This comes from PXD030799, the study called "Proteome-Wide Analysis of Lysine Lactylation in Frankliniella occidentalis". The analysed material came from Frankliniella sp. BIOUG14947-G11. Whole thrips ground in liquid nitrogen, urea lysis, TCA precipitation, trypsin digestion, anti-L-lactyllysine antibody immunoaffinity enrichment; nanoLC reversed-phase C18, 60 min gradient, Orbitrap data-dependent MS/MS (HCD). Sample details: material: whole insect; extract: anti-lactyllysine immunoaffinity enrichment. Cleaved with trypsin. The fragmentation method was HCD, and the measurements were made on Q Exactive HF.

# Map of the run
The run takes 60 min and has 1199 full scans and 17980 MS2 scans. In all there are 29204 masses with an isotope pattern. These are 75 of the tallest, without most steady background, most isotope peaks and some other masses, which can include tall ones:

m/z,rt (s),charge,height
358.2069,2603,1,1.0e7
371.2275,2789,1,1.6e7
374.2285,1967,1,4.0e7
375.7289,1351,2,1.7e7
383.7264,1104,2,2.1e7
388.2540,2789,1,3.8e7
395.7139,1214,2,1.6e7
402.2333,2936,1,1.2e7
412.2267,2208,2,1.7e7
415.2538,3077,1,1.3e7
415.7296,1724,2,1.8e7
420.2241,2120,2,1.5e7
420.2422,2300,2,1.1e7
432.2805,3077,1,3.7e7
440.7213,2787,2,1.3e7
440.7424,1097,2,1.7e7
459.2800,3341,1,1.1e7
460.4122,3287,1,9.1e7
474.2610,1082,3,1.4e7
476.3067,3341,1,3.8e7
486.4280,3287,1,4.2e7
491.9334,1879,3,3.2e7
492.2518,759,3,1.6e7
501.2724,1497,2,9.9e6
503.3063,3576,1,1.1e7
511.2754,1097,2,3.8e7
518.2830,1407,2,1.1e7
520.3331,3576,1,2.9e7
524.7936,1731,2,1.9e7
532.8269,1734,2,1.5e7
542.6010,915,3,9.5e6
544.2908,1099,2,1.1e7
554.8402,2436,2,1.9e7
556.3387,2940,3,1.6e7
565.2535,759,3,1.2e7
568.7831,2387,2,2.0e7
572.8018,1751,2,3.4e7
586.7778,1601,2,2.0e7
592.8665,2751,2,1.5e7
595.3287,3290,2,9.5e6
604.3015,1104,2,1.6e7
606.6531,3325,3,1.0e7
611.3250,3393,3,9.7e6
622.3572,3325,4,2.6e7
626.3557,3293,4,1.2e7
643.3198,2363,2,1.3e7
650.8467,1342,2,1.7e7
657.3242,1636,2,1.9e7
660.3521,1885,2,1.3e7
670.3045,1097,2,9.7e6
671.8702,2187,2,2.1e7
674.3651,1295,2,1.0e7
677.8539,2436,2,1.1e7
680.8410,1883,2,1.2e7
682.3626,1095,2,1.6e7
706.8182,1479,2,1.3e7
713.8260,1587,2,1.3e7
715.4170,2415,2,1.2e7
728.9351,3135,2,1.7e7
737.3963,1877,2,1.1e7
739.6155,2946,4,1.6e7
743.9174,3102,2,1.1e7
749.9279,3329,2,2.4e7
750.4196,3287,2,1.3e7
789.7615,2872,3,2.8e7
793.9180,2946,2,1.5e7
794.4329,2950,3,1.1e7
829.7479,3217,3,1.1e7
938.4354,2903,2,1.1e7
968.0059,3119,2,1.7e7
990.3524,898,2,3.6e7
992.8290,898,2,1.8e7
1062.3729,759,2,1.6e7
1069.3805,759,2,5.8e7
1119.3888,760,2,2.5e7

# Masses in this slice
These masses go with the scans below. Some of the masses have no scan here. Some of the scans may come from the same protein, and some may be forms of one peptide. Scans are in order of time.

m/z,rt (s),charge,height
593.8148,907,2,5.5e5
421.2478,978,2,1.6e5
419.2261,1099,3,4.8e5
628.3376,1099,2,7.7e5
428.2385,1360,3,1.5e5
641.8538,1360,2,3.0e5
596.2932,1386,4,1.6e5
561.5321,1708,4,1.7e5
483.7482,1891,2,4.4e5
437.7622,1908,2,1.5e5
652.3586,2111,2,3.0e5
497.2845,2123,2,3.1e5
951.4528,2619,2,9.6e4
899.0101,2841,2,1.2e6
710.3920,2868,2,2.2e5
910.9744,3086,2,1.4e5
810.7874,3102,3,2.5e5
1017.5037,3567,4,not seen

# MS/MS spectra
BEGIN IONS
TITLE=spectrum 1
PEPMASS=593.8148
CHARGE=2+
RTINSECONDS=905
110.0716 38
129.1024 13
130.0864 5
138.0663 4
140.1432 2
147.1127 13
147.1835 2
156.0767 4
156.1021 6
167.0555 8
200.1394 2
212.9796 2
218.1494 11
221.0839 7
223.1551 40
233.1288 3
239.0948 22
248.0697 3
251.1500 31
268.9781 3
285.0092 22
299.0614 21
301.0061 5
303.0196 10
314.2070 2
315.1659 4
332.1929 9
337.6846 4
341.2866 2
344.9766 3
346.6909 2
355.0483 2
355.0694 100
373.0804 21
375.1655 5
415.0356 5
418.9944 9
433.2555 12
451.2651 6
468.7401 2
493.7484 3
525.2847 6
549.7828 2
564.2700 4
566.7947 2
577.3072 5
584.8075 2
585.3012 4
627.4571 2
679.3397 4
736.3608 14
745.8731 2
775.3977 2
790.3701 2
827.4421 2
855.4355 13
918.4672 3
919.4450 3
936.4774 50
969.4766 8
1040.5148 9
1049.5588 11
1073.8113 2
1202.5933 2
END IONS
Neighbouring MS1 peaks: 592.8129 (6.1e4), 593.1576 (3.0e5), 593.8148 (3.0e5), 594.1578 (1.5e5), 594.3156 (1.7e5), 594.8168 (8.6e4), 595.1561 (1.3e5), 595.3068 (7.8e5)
Assigned peaks: 110.0716 [imm. H] | 129.1024 [y(1)-H2O] | 130.0864 [y(1)-NH3] | 147.1127 [y(1)] | 200.1394 [y(2)-H2O] | 218.1494 [y(2)] | 223.1551 [a(2)] | 251.1500 [b(2)] | 314.2070 [internal IK[+72.0211]] | 315.1659 [y(3)-NH3] | 332.1929 [y(3)] | 337.6846 [b(6)-H2O++] | 346.6909 [b(6)++] | 375.1655 [internal PYN] | 433.2555 [b(3)-H2O] | 451.2651 [b(3)] | 468.7401 [y(8)++] | 525.2847 [y(9)++] | 577.3072 [b(5)-H2O] | 584.8075 [p-H2O++] | 585.3012 [p-NH3++] | 679.3397 [y(6)] | 736.3608 [y(7)] | 827.4421 [a(7)] | 855.4355 [b(7)] | 918.4672 [y(8)-H2O] | 919.4450 [y(8)-NH3] | 936.4774 [y(8)] | 969.4766 [b(8)] | 1040.5148 [b(9)] | 1049.5588 [y(9)]
ID: HIK[+72.0211]GSPYNAK (0.90)

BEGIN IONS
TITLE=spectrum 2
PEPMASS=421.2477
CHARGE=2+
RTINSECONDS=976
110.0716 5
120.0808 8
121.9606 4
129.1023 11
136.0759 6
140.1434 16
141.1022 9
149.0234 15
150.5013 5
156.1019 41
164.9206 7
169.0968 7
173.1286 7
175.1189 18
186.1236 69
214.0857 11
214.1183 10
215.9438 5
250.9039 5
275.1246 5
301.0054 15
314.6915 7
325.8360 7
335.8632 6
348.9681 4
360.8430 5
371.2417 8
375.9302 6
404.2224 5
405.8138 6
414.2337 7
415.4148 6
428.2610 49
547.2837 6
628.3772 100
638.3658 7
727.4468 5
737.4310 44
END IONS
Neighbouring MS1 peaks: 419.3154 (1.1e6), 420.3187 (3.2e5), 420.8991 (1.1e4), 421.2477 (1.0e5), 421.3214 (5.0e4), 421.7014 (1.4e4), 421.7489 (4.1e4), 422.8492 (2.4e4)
Assigned peaks: 175.1189 [y(1)] | 186.1236 [a(2)] | 214.1183 [b(2)] | 314.6915 [y(5)++] | 371.2417 [y(3)] | 414.2337 [b(3)] | 428.2610 [y(4)] | 628.3772 [y(5)] | 727.4468 [y(6)]
ID: NVK[+72.0211]GPVR (0.90)

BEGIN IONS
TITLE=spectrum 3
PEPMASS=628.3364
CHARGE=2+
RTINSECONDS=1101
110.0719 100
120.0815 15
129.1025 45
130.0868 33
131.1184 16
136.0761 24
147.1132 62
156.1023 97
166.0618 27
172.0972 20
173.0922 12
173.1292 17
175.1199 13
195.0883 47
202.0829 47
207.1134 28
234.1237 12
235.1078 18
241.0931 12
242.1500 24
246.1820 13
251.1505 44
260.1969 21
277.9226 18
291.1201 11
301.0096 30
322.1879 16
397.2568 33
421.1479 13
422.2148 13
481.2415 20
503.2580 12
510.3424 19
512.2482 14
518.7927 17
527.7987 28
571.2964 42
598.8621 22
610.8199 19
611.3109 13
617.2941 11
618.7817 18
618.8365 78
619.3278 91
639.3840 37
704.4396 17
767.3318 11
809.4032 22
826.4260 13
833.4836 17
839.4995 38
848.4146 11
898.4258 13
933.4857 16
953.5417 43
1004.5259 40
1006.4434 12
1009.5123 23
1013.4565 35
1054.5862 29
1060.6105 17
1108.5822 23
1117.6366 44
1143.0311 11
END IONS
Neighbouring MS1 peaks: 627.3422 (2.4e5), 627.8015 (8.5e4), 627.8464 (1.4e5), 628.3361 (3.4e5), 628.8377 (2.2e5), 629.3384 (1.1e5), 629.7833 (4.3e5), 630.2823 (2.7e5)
Assigned peaks: 110.0719 [imm. H] | 129.1025 [y(1)-H2O] | 130.0868 [y(1)-NH3] | 147.1132 [y(1)] | 202.0829 [b(2)] | 260.1969 [y(2)] | 397.2568 [y(3)] | 510.3424 [y(4)] | 518.7927 [y(8)-H2O++] | 527.7987 [y(8)++] | 617.2941 [b(5)] | 619.3278 [p-H2O++] | 639.3840 [y(5)] | 839.4995 [y(6)] | 953.5417 [y(7)] | 1054.5862 [y(8)]
ID: SNTNK[+72.0211]EIHIK (0.90)

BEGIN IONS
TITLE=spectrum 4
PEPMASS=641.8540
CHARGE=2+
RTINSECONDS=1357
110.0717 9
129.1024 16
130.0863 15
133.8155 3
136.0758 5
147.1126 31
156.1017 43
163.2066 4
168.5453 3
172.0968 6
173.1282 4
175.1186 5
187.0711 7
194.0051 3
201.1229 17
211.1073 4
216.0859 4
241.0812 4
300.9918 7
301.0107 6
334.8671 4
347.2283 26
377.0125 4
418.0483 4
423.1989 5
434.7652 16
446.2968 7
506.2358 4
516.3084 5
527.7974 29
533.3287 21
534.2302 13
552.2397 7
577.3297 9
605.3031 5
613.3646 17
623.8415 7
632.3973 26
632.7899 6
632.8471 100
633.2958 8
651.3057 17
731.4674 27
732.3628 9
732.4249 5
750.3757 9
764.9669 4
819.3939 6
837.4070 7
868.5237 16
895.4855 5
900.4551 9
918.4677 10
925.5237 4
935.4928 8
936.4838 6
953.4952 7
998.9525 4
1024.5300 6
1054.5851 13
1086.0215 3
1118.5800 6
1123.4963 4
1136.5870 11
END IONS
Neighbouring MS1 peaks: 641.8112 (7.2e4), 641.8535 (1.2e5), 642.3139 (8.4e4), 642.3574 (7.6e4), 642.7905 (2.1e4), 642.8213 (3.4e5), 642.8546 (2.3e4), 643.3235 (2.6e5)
Assigned peaks: 110.0717 [imm. H] | 129.1024 [y(1)-H2O] | 130.0863 [y(1)-NH3] | 147.1126 [y(1)] | 187.0711 [internal GE] | 201.1229 [a(2)] | 211.1073 [b(2)-H2O] | 347.2283 [y(2)] | 423.1989 [internal VGEH] | 434.7652 [y(7)++] | 446.2968 [y(3)] | 527.7974 [y(9)++] | 533.3287 [y(4)] | 534.2302 [b(5)-H2O] | 552.2397 [b(5)] | 577.3297 [y(10)++] | 632.3973 [y(5)] | 632.8471 [p-H2O++] | 633.2958 [b(6)-H2O] | 651.3057 [b(6)] | 731.4674 [y(6)] | 732.3628 [b(7)-H2O] | 750.3757 [b(7)] | 819.3939 [b(8)-H2O] | 837.4070 [b(8)] | 868.5237 [y(7)] | 918.4677 [b(9)-H2O] | 936.4838 [b(9)] | 1054.5851 [y(9)] | 1118.5800 [b(10)-H2O] | 1136.5870 [b(10)]
ID: EVGEHVVSVK[+72.0211]K (0.90)

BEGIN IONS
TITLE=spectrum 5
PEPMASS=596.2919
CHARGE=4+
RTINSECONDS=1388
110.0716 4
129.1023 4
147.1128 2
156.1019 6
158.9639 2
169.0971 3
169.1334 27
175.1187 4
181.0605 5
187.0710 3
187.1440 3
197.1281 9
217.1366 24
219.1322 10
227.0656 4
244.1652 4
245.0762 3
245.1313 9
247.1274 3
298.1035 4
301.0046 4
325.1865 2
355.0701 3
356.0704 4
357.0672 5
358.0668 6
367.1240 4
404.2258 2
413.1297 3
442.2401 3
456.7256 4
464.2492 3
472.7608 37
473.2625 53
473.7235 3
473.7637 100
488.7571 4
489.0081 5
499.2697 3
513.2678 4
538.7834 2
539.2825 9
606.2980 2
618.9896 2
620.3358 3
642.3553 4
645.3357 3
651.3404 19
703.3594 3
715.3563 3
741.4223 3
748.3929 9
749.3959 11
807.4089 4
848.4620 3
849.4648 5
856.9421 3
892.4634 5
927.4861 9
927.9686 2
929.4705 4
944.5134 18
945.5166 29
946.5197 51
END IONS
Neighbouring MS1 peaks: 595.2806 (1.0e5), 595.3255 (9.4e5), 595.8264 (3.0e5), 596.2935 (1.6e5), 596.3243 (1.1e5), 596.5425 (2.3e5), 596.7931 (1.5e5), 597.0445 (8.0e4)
Assigned peaks: 110.0716 [imm. H] | 129.1023 [y(1)-H2O] | 147.1128 [y(1)] | 227.0656 [b(2)-H2O] | 245.0762 [b(2)] | 298.1035 [b(3)-H2O] | 413.1297 [b(4)-H2O] | 442.2401 [y(4)] | 464.2492 [y(8)++] | 618.9896 [y(18)+++] | 642.3553 [y(5)] | 651.3404 [y(19)+++] | 703.3594 [y(13)++] | 741.4223 [y(6)] | 807.4089 [y(15)++] | 856.9421 [y(16)++] | 892.4634 [y(17)++] | 927.4861 [y(8)]
ID: EDADPAAVHAHGNGLGEVK[+72.0211]TGHK (0.40)

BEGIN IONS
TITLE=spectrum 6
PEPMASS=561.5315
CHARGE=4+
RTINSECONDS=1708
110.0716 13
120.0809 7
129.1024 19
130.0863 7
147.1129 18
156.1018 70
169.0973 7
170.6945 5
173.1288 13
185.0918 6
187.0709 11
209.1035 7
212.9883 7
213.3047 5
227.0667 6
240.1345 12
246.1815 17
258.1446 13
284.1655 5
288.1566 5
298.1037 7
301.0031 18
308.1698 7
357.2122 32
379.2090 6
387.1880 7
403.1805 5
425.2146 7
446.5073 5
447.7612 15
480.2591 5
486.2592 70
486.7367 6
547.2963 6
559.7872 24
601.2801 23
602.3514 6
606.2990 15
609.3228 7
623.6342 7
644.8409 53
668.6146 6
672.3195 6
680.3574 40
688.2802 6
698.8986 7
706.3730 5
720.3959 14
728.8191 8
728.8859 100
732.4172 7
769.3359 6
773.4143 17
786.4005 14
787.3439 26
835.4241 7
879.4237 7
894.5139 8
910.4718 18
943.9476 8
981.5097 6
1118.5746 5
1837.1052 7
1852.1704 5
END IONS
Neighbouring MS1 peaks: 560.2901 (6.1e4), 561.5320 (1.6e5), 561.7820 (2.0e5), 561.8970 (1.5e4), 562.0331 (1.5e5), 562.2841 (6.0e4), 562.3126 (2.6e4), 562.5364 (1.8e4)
Assigned peaks: 110.0716 [imm. H] | 129.1024 [a(2)] | 130.0863 [y(1)-NH3] | 147.1129 [y(1)] | 169.0973 [internal PA] | 187.0709 [internal DA] | 209.1035 [internal HA] | 240.1345 [internal PAA] | 246.1815 [y(2)] | 258.1446 [internal GK[+72.0211]] | 308.1698 [internal AVH] | 357.2122 [b(3)] | 379.2090 [internal AAVH] | 387.1880 [internal GK[+72.0211]E] | 403.1805 [internal HAHG] | 486.2592 [b(4)] | 547.2963 [internal PAAVHA] | 559.7872 [y(11)++] | 601.2801 [b(5)] | 602.3514 [y(6)] | 609.3228 [y(12)++] | 623.6342 [b(19)+++] | 644.8409 [y(13)++] | 672.3195 [b(6)] | 680.3574 [y(14)++] | 728.8859 [y(15)++] | 769.3359 [b(7)-H2O] | 773.4143 [y(8)] | 786.4005 [y(16)++] | 787.3439 [b(7)] | 879.4237 [y(18)++] | 910.4718 [y(9)] | 943.9476 [y(19)++] | 981.5097 [y(10)] | 1118.5746 [y(11)]
ID: VGK[+72.0211]EDADPAAVHAHGNGLGEVK (0.85)

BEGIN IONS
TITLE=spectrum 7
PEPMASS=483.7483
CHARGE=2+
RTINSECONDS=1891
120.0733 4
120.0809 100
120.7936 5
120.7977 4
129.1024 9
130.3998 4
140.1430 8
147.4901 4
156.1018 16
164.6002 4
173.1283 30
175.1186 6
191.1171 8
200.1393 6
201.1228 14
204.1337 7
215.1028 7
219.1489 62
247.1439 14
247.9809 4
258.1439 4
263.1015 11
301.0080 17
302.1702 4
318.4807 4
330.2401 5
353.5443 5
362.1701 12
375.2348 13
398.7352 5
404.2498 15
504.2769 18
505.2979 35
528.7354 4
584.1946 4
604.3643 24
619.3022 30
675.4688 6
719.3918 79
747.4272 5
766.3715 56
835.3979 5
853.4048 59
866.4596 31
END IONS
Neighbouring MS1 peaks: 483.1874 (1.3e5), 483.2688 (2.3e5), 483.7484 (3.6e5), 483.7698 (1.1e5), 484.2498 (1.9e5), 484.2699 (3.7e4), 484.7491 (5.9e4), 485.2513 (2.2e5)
Assigned peaks: 120.0809 [imm. F] | 173.1283 [a(2)] | 175.1186 [y(1)] | 201.1228 [b(2)] | 263.1015 [internal FD] | 375.2348 [y(2)] | 504.2769 [y(3)] | 619.3022 [y(4)] | 766.3715 [y(5)] | 835.3979 [y(6)-H2O] | 853.4048 [y(6)]
ID: LSFDEK[+72.0211]R (0.90)

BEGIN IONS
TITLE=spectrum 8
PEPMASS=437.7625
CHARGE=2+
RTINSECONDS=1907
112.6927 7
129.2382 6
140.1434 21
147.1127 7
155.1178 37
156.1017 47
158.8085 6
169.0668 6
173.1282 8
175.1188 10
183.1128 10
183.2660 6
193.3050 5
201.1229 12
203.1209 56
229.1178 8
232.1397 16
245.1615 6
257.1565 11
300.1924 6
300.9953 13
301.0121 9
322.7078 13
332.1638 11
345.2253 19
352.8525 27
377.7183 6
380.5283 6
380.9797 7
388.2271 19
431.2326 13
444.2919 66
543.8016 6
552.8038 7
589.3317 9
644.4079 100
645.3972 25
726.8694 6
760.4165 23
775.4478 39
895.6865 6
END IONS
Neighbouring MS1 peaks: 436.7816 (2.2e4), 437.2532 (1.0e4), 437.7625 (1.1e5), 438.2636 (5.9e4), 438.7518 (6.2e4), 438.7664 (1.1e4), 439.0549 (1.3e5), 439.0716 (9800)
Assigned peaks: 175.1188 [y(1)] | 203.1209 [a(2)] | 232.1397 [y(2)] | 300.1924 [internal K[+72.0211]V] | 322.7078 [y(5)++] | 332.1638 [internal MK[+72.0211]] | 345.2253 [y(3)] | 388.2271 [y(6)++] | 431.2326 [b(3)] | 444.2919 [y(4)] | 644.4079 [y(5)] | 775.4478 [y(6)]
ID: VMK[+72.0211]VLGR (0.90)

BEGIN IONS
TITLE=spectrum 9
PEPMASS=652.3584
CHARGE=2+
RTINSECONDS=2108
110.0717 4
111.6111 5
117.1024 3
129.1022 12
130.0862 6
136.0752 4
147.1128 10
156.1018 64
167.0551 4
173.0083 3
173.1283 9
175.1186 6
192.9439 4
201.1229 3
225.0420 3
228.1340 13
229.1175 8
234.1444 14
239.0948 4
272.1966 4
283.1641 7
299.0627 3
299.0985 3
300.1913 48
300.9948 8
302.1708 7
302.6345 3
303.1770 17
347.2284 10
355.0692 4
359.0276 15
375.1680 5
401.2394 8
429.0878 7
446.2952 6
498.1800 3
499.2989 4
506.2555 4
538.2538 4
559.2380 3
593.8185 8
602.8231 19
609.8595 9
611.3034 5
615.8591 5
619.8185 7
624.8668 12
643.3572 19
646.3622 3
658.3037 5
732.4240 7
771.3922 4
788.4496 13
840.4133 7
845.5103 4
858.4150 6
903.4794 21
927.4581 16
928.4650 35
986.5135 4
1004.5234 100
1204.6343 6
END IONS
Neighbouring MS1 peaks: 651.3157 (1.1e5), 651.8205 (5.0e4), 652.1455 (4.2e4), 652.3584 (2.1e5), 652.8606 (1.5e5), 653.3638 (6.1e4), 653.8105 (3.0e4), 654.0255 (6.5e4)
Assigned peaks: 129.1022 [y(1)-H2O] | 130.0862 [y(1)-NH3] | 147.1128 [y(1)] | 173.1283 [internal LS-CO] | 201.1229 [internal LS] | 234.1444 [y(2)] | 272.1966 [a(2)] | 283.1641 [b(2)-NH3] | 300.1913 [b(2)] | 302.1708 [internal K[+72.0211]T] | 347.2284 [y(3)] | 401.2394 [b(3)] | 446.2952 [y(4)] | 593.8185 [y(11)-H2O++] | 602.8231 [y(11)++] | 643.3572 [p-H2O++] | 788.4496 [y(8)] | 840.4133 [b(8)-H2O] | 858.4150 [b(8)] | 903.4794 [y(9)] | 986.5135 [y(10)-H2O] | 1004.5234 [y(10)] | 1204.6343 [y(11)]
ID: VK[+72.0211]TDGADVVLSK (0.90)

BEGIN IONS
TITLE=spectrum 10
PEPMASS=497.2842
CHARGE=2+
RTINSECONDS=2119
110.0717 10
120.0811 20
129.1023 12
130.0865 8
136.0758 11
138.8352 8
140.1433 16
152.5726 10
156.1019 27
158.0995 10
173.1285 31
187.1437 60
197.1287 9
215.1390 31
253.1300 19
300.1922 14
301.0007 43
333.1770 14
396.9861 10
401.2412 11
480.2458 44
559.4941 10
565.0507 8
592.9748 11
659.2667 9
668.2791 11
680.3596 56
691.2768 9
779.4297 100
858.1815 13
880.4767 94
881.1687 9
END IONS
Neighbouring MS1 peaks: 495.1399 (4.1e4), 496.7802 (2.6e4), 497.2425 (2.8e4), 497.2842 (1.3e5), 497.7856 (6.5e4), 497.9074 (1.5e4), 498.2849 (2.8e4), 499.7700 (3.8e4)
Assigned peaks: 120.0811 [imm. F] | 129.1023 [y(1)-H2O] | 130.0865 [y(1)-NH3] | 187.1437 [a(2)] | 197.1287 [b(2)-H2O] | 215.1390 [b(2)] | 300.1922 [internal VK[+72.0211]] | 333.1770 [y(3)] | 401.2412 [internal TVK[+72.0211]] | 480.2458 [y(4)] | 680.3596 [y(5)] | 779.4297 [y(6)] | 880.4767 [y(7)]
ID: ITVK[+72.0211]FGEK (0.90)

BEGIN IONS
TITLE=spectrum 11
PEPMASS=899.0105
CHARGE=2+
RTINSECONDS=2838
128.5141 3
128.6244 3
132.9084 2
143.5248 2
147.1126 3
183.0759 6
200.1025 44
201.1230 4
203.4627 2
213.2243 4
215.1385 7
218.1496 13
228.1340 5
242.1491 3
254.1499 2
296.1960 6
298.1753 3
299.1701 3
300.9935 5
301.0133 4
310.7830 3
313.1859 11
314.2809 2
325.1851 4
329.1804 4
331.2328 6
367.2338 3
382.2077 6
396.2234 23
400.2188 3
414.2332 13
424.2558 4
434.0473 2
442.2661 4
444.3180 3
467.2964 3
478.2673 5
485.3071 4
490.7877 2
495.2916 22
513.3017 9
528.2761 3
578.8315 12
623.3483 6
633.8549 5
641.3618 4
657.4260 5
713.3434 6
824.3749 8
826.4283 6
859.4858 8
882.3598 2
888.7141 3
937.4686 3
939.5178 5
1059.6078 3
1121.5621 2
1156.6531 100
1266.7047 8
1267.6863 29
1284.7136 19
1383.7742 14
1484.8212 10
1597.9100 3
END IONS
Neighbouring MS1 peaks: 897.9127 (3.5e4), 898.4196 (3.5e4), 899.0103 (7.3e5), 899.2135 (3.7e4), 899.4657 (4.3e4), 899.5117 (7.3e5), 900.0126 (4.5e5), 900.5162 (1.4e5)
Assigned peaks: 147.1126 [y(1)] | 183.0759 [b(2)-NH3] | 200.1025 [b(2)] | 201.1230 [y(2)-NH3] | 215.1385 [internal LT] | 218.1496 [y(2)] | 228.1340 [internal VQ] | 242.1491 [internal QL] | 298.1753 [internal PK[+72.0211]] | 313.1859 [b(3)] | 325.1851 [internal VQP] | 329.1804 [internal TVQ] | 331.2328 [y(3)] | 396.2234 [b(4)-H2O] | 414.2332 [b(4)] | 442.2661 [internal QLTV] | 444.3180 [y(4)] | 485.3071 [a(5)] | 495.2916 [b(5)-H2O] | 513.3017 [b(5)] | 578.8315 [y(10)++] | 623.3483 [b(6)-H2O] | 633.8549 [y(11)-H2O++] | 641.3618 [b(6)] | 657.4260 [y(6)] | 713.3434 [internal PK[+72.0211]SDNV] | 859.4858 [y(8)] | 1059.6078 [y(9)] | 1156.6531 [y(10)] | 1266.7047 [y(11)-H2O] | 1267.6863 [y(11)-NH3] | 1284.7136 [y(11)] | 1383.7742 [y(12)] | 1484.8212 [y(13)] | 1597.9100 [y(14)]
ID: AQLTVQPK[+72.0211]SDNVLIAK (0.90)

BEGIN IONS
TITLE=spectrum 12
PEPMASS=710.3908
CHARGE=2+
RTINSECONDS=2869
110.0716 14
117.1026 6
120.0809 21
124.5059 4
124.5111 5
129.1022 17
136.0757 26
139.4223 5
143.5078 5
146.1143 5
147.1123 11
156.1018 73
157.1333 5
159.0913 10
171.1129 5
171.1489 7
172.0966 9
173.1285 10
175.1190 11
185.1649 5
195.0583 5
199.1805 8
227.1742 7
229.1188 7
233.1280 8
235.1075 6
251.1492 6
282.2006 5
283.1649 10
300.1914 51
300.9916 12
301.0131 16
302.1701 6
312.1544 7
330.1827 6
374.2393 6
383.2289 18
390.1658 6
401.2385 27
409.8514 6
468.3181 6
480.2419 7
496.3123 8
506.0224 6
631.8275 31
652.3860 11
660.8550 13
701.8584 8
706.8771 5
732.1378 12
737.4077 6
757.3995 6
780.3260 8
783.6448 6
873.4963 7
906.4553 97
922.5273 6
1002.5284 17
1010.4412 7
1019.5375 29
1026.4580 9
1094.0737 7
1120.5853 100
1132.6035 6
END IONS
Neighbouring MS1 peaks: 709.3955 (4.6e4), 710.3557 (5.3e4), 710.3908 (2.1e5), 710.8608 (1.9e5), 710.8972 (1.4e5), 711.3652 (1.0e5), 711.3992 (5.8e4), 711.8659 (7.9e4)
Assigned peaks: 120.0809 [imm. F] | 129.1022 [y(1)-H2O] | 147.1123 [y(1)] | 229.1188 [internal EV] | 283.1649 [b(2)-NH3] | 300.1914 [b(2)] | 302.1701 [internal K[+72.0211]T] | 383.2289 [b(3)-H2O] | 401.2385 [b(3)] | 480.2419 [y(4)] | 496.3123 [b(4)-H2O] | 660.8550 [y(11)++] | 906.4553 [y(8)] | 922.5273 [b(8)-H2O] | 1019.5375 [y(9)] | 1120.5853 [y(10)]
ID: VK[+72.0211]TLPTEVEGFK (0.90)

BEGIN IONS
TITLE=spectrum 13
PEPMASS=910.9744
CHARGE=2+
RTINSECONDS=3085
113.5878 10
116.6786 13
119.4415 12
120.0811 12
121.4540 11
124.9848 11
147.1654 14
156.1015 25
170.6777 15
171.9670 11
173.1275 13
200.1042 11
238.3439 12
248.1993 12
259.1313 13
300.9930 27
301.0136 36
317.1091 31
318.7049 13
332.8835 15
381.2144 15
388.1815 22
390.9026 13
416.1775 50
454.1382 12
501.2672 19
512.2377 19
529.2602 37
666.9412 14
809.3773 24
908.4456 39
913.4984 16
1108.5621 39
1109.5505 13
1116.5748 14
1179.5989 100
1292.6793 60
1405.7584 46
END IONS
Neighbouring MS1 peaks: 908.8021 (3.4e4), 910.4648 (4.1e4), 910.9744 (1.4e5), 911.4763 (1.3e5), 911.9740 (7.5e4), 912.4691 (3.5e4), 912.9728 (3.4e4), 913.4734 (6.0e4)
Assigned peaks: 317.1091 [b(3)] | 381.2144 [y(3)] | 388.1815 [a(4)] | 416.1775 [b(4)] | 501.2672 [a(5)] | 512.2377 [b(5)-NH3] | 529.2602 [b(5)] | 809.3773 [y(7)] | 908.4456 [y(8)] | 913.4984 [b(8)] | 1108.5621 [y(9)] | 1179.5989 [y(10)] | 1292.6793 [y(11)] | 1405.7584 [y(12)]
ID: SDNVLIAK[+72.0211]VNNAEYAK (0.90)

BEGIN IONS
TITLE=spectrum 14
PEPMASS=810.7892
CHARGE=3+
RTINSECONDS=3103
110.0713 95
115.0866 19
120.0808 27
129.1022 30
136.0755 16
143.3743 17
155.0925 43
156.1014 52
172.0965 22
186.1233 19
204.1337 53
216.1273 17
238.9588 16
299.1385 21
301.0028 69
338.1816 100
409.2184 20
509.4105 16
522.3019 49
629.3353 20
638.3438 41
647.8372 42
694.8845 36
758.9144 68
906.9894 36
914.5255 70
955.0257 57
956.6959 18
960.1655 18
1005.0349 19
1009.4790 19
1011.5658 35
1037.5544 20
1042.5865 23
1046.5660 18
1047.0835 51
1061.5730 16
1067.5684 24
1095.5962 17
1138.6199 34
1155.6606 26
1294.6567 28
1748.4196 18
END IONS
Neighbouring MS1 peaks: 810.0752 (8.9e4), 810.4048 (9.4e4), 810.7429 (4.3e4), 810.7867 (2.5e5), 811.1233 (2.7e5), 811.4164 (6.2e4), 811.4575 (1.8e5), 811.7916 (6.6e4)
Assigned peaks: 110.0713 [imm. H] | 120.0808 [imm. F] | 129.1022 [y(1)-H2O] | 186.1233 [y(2)-H2O] | 204.1337 [y(2)] | 338.1816 [b(2)] | 409.2184 [b(3)] | 522.3019 [b(4)] | 629.3353 [b(11)-H2O++] | 638.3438 [b(11)++] | 694.8845 [b(12)++] | 758.9144 [b(13)++] | 906.9894 [b(16)++] | 914.5255 [y(9)] | 955.0257 [y(18)++] | 1011.5658 [y(19)++] | 1042.5865 [y(10)] | 1047.0835 [y(20)++] | 1138.6199 [b(10)] | 1155.6606 [y(11)]
ID: HK[+72.0211]ALPTLGFTHLQPAQLTTVGK (0.40)

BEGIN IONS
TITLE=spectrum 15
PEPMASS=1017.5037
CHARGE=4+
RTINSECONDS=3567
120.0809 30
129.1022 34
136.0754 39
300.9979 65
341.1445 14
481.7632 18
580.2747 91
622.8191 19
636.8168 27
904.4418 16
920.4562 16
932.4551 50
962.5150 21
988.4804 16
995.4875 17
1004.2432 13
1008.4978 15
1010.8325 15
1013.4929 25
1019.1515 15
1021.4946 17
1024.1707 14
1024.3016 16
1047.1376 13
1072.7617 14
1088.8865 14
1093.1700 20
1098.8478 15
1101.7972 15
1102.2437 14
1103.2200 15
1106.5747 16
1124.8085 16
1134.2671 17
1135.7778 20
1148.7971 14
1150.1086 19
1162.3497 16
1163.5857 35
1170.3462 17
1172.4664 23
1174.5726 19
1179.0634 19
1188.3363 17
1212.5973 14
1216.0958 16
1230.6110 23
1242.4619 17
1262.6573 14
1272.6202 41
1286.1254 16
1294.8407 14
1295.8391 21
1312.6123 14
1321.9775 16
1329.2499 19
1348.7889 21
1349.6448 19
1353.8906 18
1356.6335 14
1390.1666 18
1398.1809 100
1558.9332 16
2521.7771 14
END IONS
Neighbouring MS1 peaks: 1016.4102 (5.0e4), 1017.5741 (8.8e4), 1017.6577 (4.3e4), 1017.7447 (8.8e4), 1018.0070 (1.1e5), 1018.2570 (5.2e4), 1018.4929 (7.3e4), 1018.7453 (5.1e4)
Assigned peaks: 136.0754 [imm. Y] | 341.1445 [internal PGAD] | 481.7632 [y(9)++] | 580.2747 [b(9)++] | 622.8191 [y(13)-H2O++] | 636.8168 [b(10)++] | 904.4418 [b(16)-H2O++] | 932.4551 [y(27)+++] | 962.5150 [y(9)] | 988.4804 [b(7)] | 1013.4929 [b(17)++] | 1021.4946 [y(20)++] | 1106.5747 [y(11)] | 1163.5857 [y(12)] | 1262.6573 [y(13)] | 1272.6202 [b(10)] | 1312.6123 [b(23)-H2O++] | 1349.6448 [y(26)++] | 1398.1809 [y(27)++]
ID: EWHHWLVGNIPGADVNK[+72.0211]GETLSEYVGSGPPQGTGLHR (0.35)

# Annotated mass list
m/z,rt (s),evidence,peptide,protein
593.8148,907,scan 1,HIK[+72.0211]GSPYNAK,Filamin-A-like (A0A9C6TZL0)
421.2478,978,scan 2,NVK[+72.0211]GPVR,Small ribosomal subunit protein eS28 (A0A6J1S2B2)
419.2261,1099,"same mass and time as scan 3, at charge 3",SNTNK[+72.0211]EIHIK,V-type proton ATPase subunit E (A0A6J1TL16)
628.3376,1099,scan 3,SNTNK[+72.0211]EIHIK,V-type proton ATPase subunit E (A0A6J1TL16)
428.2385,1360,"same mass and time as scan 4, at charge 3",EVGEHVVSVK[+72.0211]K,Filamin-A-like (A0A9C6TZL0)
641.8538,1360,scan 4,EVGEHVVSVK[+72.0211]K,Filamin-A-like (A0A9C6TZL0)
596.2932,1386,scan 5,EDADPAAVHAHGNGLGEVK[+72.0211]TGHK (only a guess),"Filamin-A-like (A0A9C6TZL0), if the peptide is right"
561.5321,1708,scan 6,VGK[+72.0211]EDADPAAVHAHGNGLGEVK,Filamin-A-like (A0A9C6TZL0)
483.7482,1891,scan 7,LSFDEK[+72.0211]R,Protein D3 isoform X1 (A0A6J1SHY5)
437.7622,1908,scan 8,VMK[+72.0211]VLGR,Small ribosomal subunit protein eS28 (A0A6J1S2B2)
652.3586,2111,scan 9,VK[+72.0211]TDGADVVLSK,"Complement component 1 Q subcomponent-binding protein, mitochondrial (A0A6J1TNL5)"
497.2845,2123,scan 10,ITVK[+72.0211]FGEK,Filamin-A-like (A0A9C6TZL0)
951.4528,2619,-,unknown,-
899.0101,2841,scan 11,AQLTVQPK[+72.0211]SDNVLIAK,Vitellogenin-like (A0A9C6XW84)
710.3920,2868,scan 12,VK[+72.0211]TLPTEVEGFK,"Complement component 1 Q subcomponent-binding protein, mitochondrial (A0A6J1TNL5)"
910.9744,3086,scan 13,SDNVLIAK[+72.0211]VNNAEYAK,Vitellogenin-like (A0A9C6XW84)
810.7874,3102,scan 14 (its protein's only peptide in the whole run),HK[+72.0211]ALPTLGFTHLQPAQLTTVGK (only a guess),"Adenylosuccinate lyase (A0A6J1TLE0), if the peptide is right (rests on one peptide)"
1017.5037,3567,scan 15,EWHHWLVGNIPGADVNK[+72.0211]GETLSEYVGSGPPQGTGLHR (only a guess),"Protein D3 isoform X1 (A0A6J1SHY5), if the peptide is right"

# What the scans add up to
- Scans 1, 4, 6 and 10: 4 peptides of Filamin-A-like (LOC127748703, A0A9C6TZL0, Frankliniella occidentalis). These scans cover residues 125-142, 207-217 and 613-634 of its 836 residues. Scan 5 may belong here too.
- Scans 2 and 8: 2 peptides of Small ribosomal subunit protein eS28 (LOC113202780, A0A6J1S2B2, Frankliniella occidentalis). These scans cover residues 10-16 and 41-47 of its 65 residues.
- Scans 9 and 12: 2 peptides of Complement component 1 Q subcomponent-binding protein, mitochondrial (LOC113217506, A0A6J1TNL5, Frankliniella occidentalis). These scans cover residues 96-119 of its 271 residues.
- Scans 11 and 13: 2 peptides of Vitellogenin-like (LOC127752334, A0A9C6XW84, Frankliniella occidentalis). These scans cover residues 55-78 of its 231 residues.